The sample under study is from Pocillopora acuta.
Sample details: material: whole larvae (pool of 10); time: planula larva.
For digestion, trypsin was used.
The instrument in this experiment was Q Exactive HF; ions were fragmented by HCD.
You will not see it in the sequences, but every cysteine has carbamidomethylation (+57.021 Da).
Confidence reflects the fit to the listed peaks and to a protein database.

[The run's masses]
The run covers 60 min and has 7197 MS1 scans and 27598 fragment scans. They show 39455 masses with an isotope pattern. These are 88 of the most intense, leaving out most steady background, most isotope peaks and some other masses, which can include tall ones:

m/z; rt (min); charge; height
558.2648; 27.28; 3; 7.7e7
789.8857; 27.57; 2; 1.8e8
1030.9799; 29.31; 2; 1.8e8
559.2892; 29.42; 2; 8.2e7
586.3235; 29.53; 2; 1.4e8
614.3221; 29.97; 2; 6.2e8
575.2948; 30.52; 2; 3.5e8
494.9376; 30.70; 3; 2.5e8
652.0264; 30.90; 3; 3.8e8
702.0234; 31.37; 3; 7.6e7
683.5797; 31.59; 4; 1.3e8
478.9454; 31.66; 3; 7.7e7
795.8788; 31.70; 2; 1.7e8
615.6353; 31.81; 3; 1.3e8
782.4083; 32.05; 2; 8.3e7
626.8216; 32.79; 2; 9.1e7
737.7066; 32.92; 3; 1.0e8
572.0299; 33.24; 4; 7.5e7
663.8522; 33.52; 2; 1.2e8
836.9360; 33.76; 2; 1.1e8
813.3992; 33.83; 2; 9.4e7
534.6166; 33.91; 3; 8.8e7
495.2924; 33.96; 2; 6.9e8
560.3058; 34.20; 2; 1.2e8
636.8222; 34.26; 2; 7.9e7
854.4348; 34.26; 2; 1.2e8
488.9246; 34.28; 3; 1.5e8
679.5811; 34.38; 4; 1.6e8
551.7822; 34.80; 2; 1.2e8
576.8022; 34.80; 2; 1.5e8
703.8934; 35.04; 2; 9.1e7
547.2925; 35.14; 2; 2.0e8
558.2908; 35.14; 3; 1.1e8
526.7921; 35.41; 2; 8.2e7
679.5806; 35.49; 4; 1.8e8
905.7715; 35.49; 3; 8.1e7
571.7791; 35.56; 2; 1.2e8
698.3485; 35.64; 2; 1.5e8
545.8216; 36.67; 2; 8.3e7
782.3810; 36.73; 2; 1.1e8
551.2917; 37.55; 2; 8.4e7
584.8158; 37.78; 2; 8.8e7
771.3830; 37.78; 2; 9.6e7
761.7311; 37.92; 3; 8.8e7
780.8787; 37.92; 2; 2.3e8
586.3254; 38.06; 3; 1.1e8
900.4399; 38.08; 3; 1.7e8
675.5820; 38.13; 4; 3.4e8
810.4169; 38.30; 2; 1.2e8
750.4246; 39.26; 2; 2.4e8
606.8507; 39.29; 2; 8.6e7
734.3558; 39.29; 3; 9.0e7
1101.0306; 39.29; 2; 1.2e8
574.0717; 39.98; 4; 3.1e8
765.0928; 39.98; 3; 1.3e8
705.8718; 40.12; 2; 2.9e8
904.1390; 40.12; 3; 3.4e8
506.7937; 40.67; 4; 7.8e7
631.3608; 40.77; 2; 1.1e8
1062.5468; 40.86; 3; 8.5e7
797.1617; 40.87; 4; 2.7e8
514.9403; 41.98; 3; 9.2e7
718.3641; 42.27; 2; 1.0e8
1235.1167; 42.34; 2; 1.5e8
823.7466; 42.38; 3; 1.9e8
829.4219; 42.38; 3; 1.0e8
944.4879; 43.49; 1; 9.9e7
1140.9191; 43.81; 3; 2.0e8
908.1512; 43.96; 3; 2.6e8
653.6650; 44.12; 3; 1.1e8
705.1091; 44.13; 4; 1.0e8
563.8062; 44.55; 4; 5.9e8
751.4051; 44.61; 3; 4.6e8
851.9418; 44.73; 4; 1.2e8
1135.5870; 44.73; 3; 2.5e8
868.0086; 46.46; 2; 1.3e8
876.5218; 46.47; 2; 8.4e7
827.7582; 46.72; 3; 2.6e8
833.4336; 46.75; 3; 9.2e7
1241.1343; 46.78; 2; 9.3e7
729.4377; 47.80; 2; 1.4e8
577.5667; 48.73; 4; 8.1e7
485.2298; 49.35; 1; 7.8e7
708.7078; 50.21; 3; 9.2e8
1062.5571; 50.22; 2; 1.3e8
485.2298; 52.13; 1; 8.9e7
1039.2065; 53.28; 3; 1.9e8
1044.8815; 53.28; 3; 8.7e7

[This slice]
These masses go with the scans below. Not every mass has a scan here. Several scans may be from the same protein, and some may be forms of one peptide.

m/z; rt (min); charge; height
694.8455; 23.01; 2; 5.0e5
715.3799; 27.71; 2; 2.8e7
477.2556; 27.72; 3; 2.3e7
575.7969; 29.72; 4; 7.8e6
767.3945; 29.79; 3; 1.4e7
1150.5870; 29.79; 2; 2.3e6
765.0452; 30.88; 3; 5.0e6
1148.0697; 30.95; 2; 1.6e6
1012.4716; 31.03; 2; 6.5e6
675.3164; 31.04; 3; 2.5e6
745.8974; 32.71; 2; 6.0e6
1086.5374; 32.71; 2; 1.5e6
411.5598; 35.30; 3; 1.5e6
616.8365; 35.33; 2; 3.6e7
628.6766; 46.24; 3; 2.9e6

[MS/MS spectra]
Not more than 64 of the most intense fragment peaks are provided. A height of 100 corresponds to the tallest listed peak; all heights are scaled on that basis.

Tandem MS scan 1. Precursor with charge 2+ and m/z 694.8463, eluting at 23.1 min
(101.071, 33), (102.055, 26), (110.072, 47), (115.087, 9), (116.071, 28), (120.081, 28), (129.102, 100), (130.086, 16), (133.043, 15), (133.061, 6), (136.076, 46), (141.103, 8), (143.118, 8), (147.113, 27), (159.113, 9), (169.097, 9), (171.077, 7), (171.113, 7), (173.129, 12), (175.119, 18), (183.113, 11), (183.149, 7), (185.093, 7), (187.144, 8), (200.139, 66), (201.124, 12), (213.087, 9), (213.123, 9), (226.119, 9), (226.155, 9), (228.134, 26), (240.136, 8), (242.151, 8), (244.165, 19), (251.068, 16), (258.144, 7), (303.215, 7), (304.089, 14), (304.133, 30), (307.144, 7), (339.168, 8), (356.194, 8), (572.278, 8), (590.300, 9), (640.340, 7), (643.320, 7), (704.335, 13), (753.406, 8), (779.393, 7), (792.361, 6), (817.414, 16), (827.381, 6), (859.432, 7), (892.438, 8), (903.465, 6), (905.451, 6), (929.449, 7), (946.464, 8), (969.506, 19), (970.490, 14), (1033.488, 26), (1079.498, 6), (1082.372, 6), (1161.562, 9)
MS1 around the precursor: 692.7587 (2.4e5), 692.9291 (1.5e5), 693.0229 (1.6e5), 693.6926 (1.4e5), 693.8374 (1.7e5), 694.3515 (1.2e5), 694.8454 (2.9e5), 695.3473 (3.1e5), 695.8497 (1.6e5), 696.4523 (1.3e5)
Shortlist: {"NLQSELNQM[Oxidation]APK": 0.99}
Source protein: Uncharacterized protein (pdam_00001018, A0A3M6T619, Pocillopora damicornis)
Peak identities: y1-18 (129.102), a2 (200.139), Imm-Q (101.071), y1 (147.113), Imm-E (102.055), b2 (228.134), y9 (1033.488), y9-64 (969.506), y2 (244.165), y1-17 (130.086), y7 (817.414), y6 (704.335), y5 (590.300), y2-18 (226.155), y10 (1161.562), b3-17 (339.168), b5 (572.278), y8 (946.464), b3 (356.194), y6-64 (640.340), y8-17 (929.449)

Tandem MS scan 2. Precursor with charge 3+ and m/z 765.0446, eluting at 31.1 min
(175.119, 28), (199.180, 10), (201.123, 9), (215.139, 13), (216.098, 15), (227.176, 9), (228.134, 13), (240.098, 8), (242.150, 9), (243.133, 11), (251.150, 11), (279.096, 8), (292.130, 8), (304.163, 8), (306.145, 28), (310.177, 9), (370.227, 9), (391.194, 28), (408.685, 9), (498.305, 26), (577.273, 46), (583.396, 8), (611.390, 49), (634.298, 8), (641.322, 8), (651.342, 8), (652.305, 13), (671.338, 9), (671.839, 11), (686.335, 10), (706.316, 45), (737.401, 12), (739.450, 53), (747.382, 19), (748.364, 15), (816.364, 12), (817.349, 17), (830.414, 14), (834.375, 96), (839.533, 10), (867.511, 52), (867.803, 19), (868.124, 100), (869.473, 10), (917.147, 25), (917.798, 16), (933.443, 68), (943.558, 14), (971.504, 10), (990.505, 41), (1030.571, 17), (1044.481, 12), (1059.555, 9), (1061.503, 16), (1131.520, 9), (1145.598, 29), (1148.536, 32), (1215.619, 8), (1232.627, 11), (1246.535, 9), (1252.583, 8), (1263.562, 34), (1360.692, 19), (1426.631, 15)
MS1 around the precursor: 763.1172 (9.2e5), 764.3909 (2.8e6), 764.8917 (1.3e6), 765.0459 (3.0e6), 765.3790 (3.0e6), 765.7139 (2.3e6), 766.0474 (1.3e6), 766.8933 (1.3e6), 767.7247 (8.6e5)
Shortlist: {"LREVLQQYDSQVQEWSER": 0.99}
Source protein: Uncharacterized protein (pdam_00001018, A0A3M6T619, Pocillopora damicornis)
Peak identities: y6 (834.375), y7 (933.443), b6 (739.450), b7 (867.511), b5 (611.390), y4 (577.273), y5 (706.316), y10 (1263.562), y9 (1148.536), b9 (1145.598), y1 (175.119), y3 (391.194), b4 (498.305), b11 (1360.692), y6-17 (817.349), b8 (1030.571), y8 (1061.503), y11 (1426.631), SQ internal (216.098), QV internal (228.134), y6-18 (816.364), y8-17 (1044.481), b10 (1232.627), b11-18^2 (671.839), b6^2 (370.227), y10-17 (1246.535), y6-18^2 (408.685), LQ internal (242.150), a5 (583.396), QY internal (292.130), YD internal (279.096), y2 (304.163)

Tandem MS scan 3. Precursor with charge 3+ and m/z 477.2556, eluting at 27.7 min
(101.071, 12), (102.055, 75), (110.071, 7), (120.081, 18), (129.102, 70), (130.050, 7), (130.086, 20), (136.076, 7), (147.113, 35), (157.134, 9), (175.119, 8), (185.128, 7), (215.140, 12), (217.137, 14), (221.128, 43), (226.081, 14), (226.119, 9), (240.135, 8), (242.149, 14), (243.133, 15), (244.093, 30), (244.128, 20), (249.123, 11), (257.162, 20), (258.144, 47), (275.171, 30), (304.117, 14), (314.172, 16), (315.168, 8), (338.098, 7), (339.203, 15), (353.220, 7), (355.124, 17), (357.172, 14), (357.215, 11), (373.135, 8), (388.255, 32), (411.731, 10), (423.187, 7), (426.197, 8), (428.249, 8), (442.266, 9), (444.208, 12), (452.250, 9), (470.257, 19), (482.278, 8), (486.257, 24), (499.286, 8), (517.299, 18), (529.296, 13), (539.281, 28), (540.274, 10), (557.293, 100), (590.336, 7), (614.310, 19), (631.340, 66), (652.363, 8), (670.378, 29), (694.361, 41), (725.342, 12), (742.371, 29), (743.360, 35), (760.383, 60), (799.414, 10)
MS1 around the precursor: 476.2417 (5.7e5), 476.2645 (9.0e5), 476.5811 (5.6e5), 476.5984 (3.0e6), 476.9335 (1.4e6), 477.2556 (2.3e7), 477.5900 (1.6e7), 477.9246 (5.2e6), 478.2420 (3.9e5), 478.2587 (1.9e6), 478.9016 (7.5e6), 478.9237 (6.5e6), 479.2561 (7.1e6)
Shortlist: {"DKIEALENELQK": 0.99}
Source protein: Uncharacterized protein (pdam_00001018, A0A3M6T619, Pocillopora damicornis)
Peak identities: b5 (557.293), Imm-E (102.055), y1-18 (129.102), y5 (631.340), y6 (760.383), y2-17 (258.144), y1 (147.113), y6-17 (743.360), y3 (388.255), y2 (275.171), EN internal (244.093), y6-18 (742.371), b6 (670.378), b5-18 (539.281), b4 (486.257), b2 (244.128), y2-18 (257.162), y1-17 (130.086), y5-17 (614.310), y4 (517.299), ENE-18 internal (355.124), IEA internal (314.172), IE internal (243.133), b3-18 (339.203), LQ internal (242.149), EN-18 internal (226.081), a5 (529.296), Imm-Q (101.071), IE-28 internal (215.140), b3 (357.215), b7 (799.414), b2-18 (226.119), KIEA internal (442.266), AL-28 internal (157.134), ENE internal (373.135), b6-18 (652.363), y4-18 (499.286), AL internal (185.128)

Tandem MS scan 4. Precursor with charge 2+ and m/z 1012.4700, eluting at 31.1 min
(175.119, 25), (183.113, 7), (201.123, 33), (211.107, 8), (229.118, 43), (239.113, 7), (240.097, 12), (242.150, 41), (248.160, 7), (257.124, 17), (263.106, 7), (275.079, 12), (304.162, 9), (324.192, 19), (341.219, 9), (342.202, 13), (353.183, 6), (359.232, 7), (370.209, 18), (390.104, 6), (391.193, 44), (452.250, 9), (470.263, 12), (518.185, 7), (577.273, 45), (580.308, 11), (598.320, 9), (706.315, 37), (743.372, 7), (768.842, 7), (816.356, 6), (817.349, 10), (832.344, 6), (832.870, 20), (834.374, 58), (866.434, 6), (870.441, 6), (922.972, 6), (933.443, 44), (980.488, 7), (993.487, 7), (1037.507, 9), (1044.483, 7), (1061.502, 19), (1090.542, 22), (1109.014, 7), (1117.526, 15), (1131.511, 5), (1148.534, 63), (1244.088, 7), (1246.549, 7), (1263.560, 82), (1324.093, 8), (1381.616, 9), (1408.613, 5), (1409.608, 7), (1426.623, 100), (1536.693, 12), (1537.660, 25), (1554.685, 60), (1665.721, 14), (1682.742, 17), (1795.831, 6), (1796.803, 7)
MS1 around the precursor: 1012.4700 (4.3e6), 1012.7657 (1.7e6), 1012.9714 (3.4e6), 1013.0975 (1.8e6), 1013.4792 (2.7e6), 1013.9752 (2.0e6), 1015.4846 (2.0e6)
Relative to scan 2, this peptide measures about 269.19 Da lighter. The peaks in common include scan 2's y4, y5, y6, y7, y8, y9, y10 and y11. Moved by the same mass: that scan's b4 to 229.118 (b2 here), b5 to 342.202 (b3 here), b6 to 470.263 (b4 here), b7 to 598.320 (b5 here).
Shortlist: {"EVLQQYDSQVQEWSER": 0.99}
Source protein: Uncharacterized protein (pdam_00001018, A0A3M6T619, Pocillopora damicornis)
Peak identities: y11 (1426.623), y10 (1263.560), y9 (1148.534), y12 (1554.685), y6 (834.374), y4 (577.273), y7 (933.443), y3 (391.193), b2 (229.118), LQ internal (242.150), y5 (706.315), a2 (201.123), y12-17 (1537.660), y1 (175.119), y13-18^2 (832.870), b3-18 (324.192), y8 (1061.502), LQQ internal (370.209), QQ internal (257.124), y13 (1682.742), y13-17 (1665.721), b3 (342.202), b4 (470.263), b5-18 (580.308), y6-17 (817.349), b4-18 (452.250), VLQ internal (341.219), b5 (598.320), y2 (304.162), b2-18 (211.107), y11-17 (1409.608), b6-18 (743.372), y8-17 (1044.483), y12-18^2 (768.842), y6-18 (816.356), y14 (1795.831), y11-18 (1408.613), y9-17 (1131.511)

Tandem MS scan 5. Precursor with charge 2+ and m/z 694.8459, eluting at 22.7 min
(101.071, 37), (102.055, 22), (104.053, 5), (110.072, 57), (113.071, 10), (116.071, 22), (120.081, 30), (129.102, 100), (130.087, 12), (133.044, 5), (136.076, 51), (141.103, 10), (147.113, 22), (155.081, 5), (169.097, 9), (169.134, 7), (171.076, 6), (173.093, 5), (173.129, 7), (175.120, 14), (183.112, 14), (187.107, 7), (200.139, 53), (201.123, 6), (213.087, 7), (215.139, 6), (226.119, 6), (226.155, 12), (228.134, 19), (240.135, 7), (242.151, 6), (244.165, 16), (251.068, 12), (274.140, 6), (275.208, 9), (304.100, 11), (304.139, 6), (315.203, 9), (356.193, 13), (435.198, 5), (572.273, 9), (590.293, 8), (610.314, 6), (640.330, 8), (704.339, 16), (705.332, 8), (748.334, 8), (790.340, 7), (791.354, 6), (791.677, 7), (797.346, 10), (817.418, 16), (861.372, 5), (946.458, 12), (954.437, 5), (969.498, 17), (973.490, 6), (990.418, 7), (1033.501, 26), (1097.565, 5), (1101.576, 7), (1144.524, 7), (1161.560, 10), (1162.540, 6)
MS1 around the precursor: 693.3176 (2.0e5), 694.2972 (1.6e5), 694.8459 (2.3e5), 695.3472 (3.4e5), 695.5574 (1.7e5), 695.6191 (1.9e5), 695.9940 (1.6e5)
Same precursor as scan 1 and at about the same time. Recurring here: scan 1's y1, y2, y5, y6, y7, y8, y9 and y10.
Shortlist: {"NLQSELNQM[Oxidation]APK": 0.99}
Source protein: Uncharacterized protein (pdam_00001018, A0A3M6T619, Pocillopora damicornis)
Peak identities: y1-18 (129.102), a2 (200.139), Imm-Q (101.071), y9 (1033.501), Imm-E (102.055), y1 (147.113), b2 (228.134), y9-64 (969.498), y7 (817.418), y6 (704.339), y2 (244.165), b3 (356.193), y2-18 (226.155), y8 (946.458), y1-17 (130.087), y10 (1161.560), b5 (572.273), y3 (315.203), y5 (590.293), y10-17 (1144.524), Imm-M (104.053), y10-64 (1097.565)

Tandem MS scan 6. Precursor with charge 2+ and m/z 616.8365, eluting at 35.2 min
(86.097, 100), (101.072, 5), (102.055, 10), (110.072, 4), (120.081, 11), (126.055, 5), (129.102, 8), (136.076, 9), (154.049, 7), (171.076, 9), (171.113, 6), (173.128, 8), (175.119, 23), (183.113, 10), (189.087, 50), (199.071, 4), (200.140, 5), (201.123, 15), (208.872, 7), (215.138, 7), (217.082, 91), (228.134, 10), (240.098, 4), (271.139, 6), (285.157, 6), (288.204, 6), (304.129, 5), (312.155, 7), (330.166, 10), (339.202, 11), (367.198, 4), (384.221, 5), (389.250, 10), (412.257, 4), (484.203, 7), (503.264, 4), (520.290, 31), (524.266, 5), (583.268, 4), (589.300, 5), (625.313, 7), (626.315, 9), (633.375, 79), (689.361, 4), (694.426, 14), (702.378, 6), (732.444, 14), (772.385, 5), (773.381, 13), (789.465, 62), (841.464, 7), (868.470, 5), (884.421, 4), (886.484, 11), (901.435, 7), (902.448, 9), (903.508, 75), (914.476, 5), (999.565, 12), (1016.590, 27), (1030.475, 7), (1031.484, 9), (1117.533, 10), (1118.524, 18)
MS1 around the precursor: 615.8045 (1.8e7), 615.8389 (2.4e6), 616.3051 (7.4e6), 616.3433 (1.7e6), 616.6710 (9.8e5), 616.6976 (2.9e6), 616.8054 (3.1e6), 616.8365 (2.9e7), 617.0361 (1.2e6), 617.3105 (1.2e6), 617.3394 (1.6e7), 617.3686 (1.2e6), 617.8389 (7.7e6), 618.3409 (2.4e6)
Shortlist: {"SELNGVIMTLR": 0.99}
Source protein: Uncharacterized protein (pdam_00001018, A0A3M6T619, Pocillopora damicornis)
Peak identities: Imm-L/I (86.097), b2 (217.082), y5 (633.375), y8 (903.508), y7 (789.465), a2 (189.087), y4 (520.290), y9 (1016.590), y1 (175.119), y6 (732.444), y9-17 (999.565), y8-17 (886.484), y3 (389.250), LN internal (228.134), b3 (330.166), Imm-E (102.055), TL internal (215.138), b3-18 (312.155), b5-17 (484.203), NGV internal (271.139), LNG internal (285.157), y2 (288.204), LN-28 internal (200.140), LNGV internal (384.221), b2-18 (199.071), b6-17 (583.268), y4-17 (503.264)

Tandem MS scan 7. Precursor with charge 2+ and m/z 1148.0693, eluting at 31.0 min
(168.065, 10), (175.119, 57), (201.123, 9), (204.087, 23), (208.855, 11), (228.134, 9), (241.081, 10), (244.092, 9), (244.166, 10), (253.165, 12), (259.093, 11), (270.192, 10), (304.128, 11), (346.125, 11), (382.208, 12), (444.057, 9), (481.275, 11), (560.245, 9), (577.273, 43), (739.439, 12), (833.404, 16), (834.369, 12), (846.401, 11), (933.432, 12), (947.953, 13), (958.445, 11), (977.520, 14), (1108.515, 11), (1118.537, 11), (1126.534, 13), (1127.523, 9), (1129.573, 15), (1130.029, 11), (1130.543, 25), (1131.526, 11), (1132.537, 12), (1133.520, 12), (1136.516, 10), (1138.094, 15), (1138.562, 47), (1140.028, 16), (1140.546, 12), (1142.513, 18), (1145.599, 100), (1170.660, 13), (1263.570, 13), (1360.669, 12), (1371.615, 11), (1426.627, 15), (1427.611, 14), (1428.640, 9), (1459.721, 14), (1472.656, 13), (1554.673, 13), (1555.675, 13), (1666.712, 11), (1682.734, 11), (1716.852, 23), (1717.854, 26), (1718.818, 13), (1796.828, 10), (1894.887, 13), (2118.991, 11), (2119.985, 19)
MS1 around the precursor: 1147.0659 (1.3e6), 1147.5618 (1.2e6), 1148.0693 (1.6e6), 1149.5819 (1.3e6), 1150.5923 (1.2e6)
Shortlist: {"LREVLQQYDSQVQEWSER as its M+2 isotope": 0.99}
Source protein: Uncharacterized protein (pdam_00001018, A0A3M6T619, Pocillopora damicornis)
Peak identities: b9 (1145.599), y1 (175.119), parent-17^2 (1138.562), y4 (577.273), b14 M+1 (1717.854), y9-18 (1130.543), b14 (1716.852), b17 M+1 (2119.985), y11 (1426.627), y15 (1894.887), y10 (1263.570), y12 M+1 (1555.675), y15^2 (947.953), y12 (1554.673), b11 (1360.669), y6 (834.369), b6 (739.439), y7 (933.432), b3-17 (382.208), y9-17 M+1 (1132.537), b2-17 (253.165), y9-17 (1131.526), b4-17 (481.275), y13 (1682.734), b17 (2118.991), b2 (270.192), y4-17 (560.245), QV internal (228.134)

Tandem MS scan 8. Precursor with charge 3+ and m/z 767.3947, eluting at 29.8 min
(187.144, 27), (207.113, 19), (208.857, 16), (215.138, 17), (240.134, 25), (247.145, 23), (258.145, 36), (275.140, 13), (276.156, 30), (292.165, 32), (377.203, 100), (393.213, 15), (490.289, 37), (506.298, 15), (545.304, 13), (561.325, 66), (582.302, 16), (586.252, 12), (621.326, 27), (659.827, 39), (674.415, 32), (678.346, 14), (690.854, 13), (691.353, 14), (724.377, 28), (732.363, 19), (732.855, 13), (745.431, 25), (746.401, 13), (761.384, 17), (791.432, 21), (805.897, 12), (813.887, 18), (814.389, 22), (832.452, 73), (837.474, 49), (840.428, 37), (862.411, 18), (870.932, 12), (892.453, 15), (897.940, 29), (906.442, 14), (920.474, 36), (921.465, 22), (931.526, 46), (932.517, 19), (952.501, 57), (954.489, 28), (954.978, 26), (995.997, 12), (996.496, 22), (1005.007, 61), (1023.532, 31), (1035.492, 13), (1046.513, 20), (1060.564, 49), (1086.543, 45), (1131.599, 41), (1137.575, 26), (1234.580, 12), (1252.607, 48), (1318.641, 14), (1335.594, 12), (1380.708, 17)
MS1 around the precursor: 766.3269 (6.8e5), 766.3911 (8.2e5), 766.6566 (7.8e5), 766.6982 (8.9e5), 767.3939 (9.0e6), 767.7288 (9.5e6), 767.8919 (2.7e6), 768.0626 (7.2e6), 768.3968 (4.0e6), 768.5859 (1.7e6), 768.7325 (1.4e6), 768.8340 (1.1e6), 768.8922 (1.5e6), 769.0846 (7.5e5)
Shortlist: {"KYTIDGLEKDNADYIAITEK": 0.99}
Source protein: Uncharacterized protein (pdam_00001018, A0A3M6T619, Pocillopora damicornis)
Peak identities: y3 (377.203), y5 (561.325), y18^2 (1005.007), y8 (952.501), y7 (837.474), y11 (1252.607), y19^2 (1086.543), y15^2 (840.428), y4 (490.289), y2-18 (258.145), b8 (920.474), y6 (674.415), b2 (292.165), y9 (1023.532), y2 (276.156), y16^2 (897.940), y17^2 (954.489), TI-28 internal (187.144), b5 (621.326), y10 (1137.575), b14^2 M+1 (814.389), y18-17^2 (996.496), b7 (791.432), b13^2 (732.363), b14^2 (813.887), parent-18^3 (761.384), TI internal (215.138), y12 (1380.708), b10^2 (582.302), b4 (506.298), b3 (393.213), b6 (678.346), y12^2 M+1 (691.353), y12^2 (690.854), b2-17 (275.140), y18-18^2 (995.997)

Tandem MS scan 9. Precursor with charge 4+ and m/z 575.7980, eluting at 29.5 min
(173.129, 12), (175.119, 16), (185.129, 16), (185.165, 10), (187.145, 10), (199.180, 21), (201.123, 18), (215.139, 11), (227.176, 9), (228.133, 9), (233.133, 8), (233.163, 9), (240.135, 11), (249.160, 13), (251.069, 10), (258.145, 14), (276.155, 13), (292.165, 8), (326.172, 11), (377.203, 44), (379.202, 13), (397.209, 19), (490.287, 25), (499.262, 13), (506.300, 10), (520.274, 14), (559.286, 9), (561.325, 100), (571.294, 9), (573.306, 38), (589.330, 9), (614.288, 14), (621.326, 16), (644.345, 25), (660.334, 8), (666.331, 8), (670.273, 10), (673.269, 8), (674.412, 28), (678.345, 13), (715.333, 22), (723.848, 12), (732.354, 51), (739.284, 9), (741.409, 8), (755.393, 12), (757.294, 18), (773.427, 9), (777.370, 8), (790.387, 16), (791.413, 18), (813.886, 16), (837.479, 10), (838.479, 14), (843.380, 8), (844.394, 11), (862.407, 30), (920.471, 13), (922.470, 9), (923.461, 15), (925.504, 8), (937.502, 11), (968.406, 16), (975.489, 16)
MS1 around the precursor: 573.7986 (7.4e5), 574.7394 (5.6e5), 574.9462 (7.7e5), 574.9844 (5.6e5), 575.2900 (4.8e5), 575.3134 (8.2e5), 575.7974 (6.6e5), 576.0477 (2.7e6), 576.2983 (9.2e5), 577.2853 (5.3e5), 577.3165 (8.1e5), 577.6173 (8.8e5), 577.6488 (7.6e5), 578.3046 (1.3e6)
Same neutral mass as scan 8, in a different charge state and at about the same time. The peaks in common include scan 8's b13^2, b14^2, y2, y3, y4, y5, y6 and y7.
Shortlist: {"KYTIDGLEKDNADYIAITEK": 0.99}
Source protein: Uncharacterized protein (pdam_00001018, A0A3M6T619, Pocillopora damicornis)
Peak identities: y5 (561.325), b13^2 (732.354), y3 (377.203), y6 (674.412), y4 (490.287), b14^2 (813.886), b5 (621.326), IA internal (185.129), y2-18 (258.145), b8 (920.471), b6 (678.345), y2 (276.155), b13-17^2 (723.848), TI internal (215.139), y7 (837.479), TI-28 internal (187.145), b4 (506.300), b7-18 (773.427), parent-18^4 (571.294), b2 (292.165), b12-17^2 (666.331), b6-18 (660.334)

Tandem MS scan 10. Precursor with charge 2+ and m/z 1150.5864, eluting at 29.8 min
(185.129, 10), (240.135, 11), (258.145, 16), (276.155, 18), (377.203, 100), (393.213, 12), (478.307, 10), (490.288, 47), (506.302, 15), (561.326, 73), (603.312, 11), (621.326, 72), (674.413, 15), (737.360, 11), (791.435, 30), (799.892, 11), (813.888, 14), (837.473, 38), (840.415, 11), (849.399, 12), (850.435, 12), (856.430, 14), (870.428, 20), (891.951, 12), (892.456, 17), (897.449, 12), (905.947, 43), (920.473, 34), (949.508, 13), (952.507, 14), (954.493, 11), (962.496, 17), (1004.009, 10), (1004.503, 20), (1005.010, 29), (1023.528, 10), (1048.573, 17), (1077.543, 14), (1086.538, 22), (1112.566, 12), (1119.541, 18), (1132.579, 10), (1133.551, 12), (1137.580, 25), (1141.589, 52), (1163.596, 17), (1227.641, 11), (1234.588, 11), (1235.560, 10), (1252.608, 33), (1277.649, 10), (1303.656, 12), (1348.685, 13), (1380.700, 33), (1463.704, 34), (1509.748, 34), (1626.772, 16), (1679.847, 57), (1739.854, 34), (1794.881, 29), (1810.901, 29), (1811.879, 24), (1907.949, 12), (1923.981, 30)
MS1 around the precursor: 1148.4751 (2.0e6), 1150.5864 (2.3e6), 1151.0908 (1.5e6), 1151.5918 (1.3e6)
Same neutral mass as scan 8, in a different charge state and at about the same time. The peaks in common include that scan's y8, y9, y10, y11, y12, y17^2, y18^2 and y19^2.
Shortlist: {"KYTIDGLEKDNADYIAITEK": 0.99}
Source protein: Uncharacterized protein (pdam_00001018, A0A3M6T619, Pocillopora damicornis)
Peak identities: y3 (377.203), y5 (561.326), b5 (621.326), y15 (1679.847), parent-18^2 (1141.589), y4 (490.288), b16^2 (905.947), y7 (837.473), b8 (920.473), y13 (1509.748), b15 (1739.854), b13 (1463.704), y12 (1380.700), y11 (1252.608), b17 (1923.981), b7 (791.435), y16 (1794.881), y18^2 (1005.010), b16 (1810.901), y10 (1137.580), y19^2 (1086.538), b18-17^2 (1004.503), b15^2 (870.428), y2 (276.155), b9 (1048.573), b17^2 (962.496), b10 (1163.596), y2-18 (258.145), b14 (1626.772), b4 (506.302), y6 (674.413), y8 (952.507), b14^2 (813.888), b19^2 (1077.543), b12 (1348.685), y17 (1907.949), b16-17^2 (897.449), b3 (393.213), y11-18 (1234.588), y17^2 (954.493), b5-18 (603.312), y9 (1023.528), a4 (478.307), b18-18^2 (1004.009), IA internal (185.129), b11 (1277.649)

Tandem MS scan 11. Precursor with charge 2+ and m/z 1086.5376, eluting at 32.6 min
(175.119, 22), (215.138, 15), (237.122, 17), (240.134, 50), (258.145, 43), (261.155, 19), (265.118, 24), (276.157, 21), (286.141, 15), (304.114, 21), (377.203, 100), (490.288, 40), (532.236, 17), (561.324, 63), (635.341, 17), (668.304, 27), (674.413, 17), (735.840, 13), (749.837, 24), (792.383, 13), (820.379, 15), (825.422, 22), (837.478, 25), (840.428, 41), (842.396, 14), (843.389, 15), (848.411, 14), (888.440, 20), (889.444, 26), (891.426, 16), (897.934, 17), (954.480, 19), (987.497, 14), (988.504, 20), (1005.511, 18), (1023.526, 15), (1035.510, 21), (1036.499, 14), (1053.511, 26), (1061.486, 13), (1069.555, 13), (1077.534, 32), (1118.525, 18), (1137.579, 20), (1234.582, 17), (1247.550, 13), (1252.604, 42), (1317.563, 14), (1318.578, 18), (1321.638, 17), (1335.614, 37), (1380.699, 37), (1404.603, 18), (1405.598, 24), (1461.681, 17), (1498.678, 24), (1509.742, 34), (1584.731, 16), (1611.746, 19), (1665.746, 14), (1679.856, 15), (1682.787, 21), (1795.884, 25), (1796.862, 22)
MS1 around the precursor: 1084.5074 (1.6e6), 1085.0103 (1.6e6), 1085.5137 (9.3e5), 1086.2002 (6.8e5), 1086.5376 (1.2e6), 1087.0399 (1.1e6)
Relative to scan 10, the neutral mass is about 128.10 Da lighter. Shared peaks include scan 10's y7, y9, y10, y11, y12, y13, y15 and y17^2. Moved by the same mass: that scan's b3 to 265.118 (b2 here), b8 to 792.383 (b7 here), b10 to 1035.510 (b9 here), b13 to 1335.614 (b12 here), b14 to 1498.678 (b13 here).
Shortlist: {"YTIDGLEKDNADYIAITEK": 0.99}
Source protein: Uncharacterized protein (pdam_00001018, A0A3M6T619, Pocillopora damicornis)
Peak identities: y3 (377.203), y5 (561.324), y2-18 (258.145), y11 (1252.604), y15^2 (840.428), y4 (490.288), y12 (1380.699), b12 (1335.614), y13 (1509.742), parent-18^2 (1077.534), b12^2 (668.304), b16-18^2 (889.444), y7 (837.478), b16 (1795.884), b2 (265.118), b13 (1498.678), b13^2 (749.837), b15 (1682.787), b9 (1035.510), y2 (276.157), y10 (1137.579), y17^2 (954.480), b14 (1611.746), b12-17 (1318.578), y9-18 (1005.511), b5-18 (532.236), y16^2 (897.934), y6 (674.413), y11-18 (1234.582), a2 (237.122), y15 (1679.856), TI internal (215.138), IDG internal (286.141), y9 (1023.526), b15-17 (1665.746), b7 (792.383)

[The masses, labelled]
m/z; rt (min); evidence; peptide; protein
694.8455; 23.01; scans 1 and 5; NLQSELNQM[Oxidation]APK; Uncharacterized protein (A0A3M6T619)
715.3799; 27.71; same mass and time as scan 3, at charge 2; DKIEALENELQK; Uncharacterized protein (A0A3M6T619)
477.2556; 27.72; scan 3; DKIEALENELQK; Uncharacterized protein (A0A3M6T619)
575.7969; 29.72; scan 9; KYTIDGLEKDNADYIAITEK; Uncharacterized protein (A0A3M6T619)
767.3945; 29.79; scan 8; KYTIDGLEKDNADYIAITEK; Uncharacterized protein (A0A3M6T619)
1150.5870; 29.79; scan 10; KYTIDGLEKDNADYIAITEK; Uncharacterized protein (A0A3M6T619)
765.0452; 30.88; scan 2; LREVLQQYDSQVQEWSER; Uncharacterized protein (A0A3M6T619)
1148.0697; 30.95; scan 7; LREVLQQYDSQVQEWSER as its M+2 isotope; Uncharacterized protein (A0A3M6T619)
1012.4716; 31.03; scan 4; EVLQQYDSQVQEWSER; Uncharacterized protein (A0A3M6T619)
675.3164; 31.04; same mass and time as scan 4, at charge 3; EVLQQYDSQVQEWSER; Uncharacterized protein (A0A3M6T619)
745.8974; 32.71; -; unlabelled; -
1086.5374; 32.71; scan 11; YTIDGLEKDNADYIAITEK; Uncharacterized protein (A0A3M6T619)
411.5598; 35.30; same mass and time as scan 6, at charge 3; SELNGVIMTLR; Uncharacterized protein (A0A3M6T619)
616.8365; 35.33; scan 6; SELNGVIMTLR; Uncharacterized protein (A0A3M6T619)
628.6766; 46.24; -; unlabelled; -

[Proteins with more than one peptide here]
- Scans 1, 2, 3, 4, 5, 6, 7, 8, 9, 10 and 11: 7 peptides of Uncharacterized protein (pdam_00001018, A0A3M6T619, Pocillopora damicornis). These scans cover residues 2203-2225, 2258-2295 and 2316-2327 of its 2782 residues.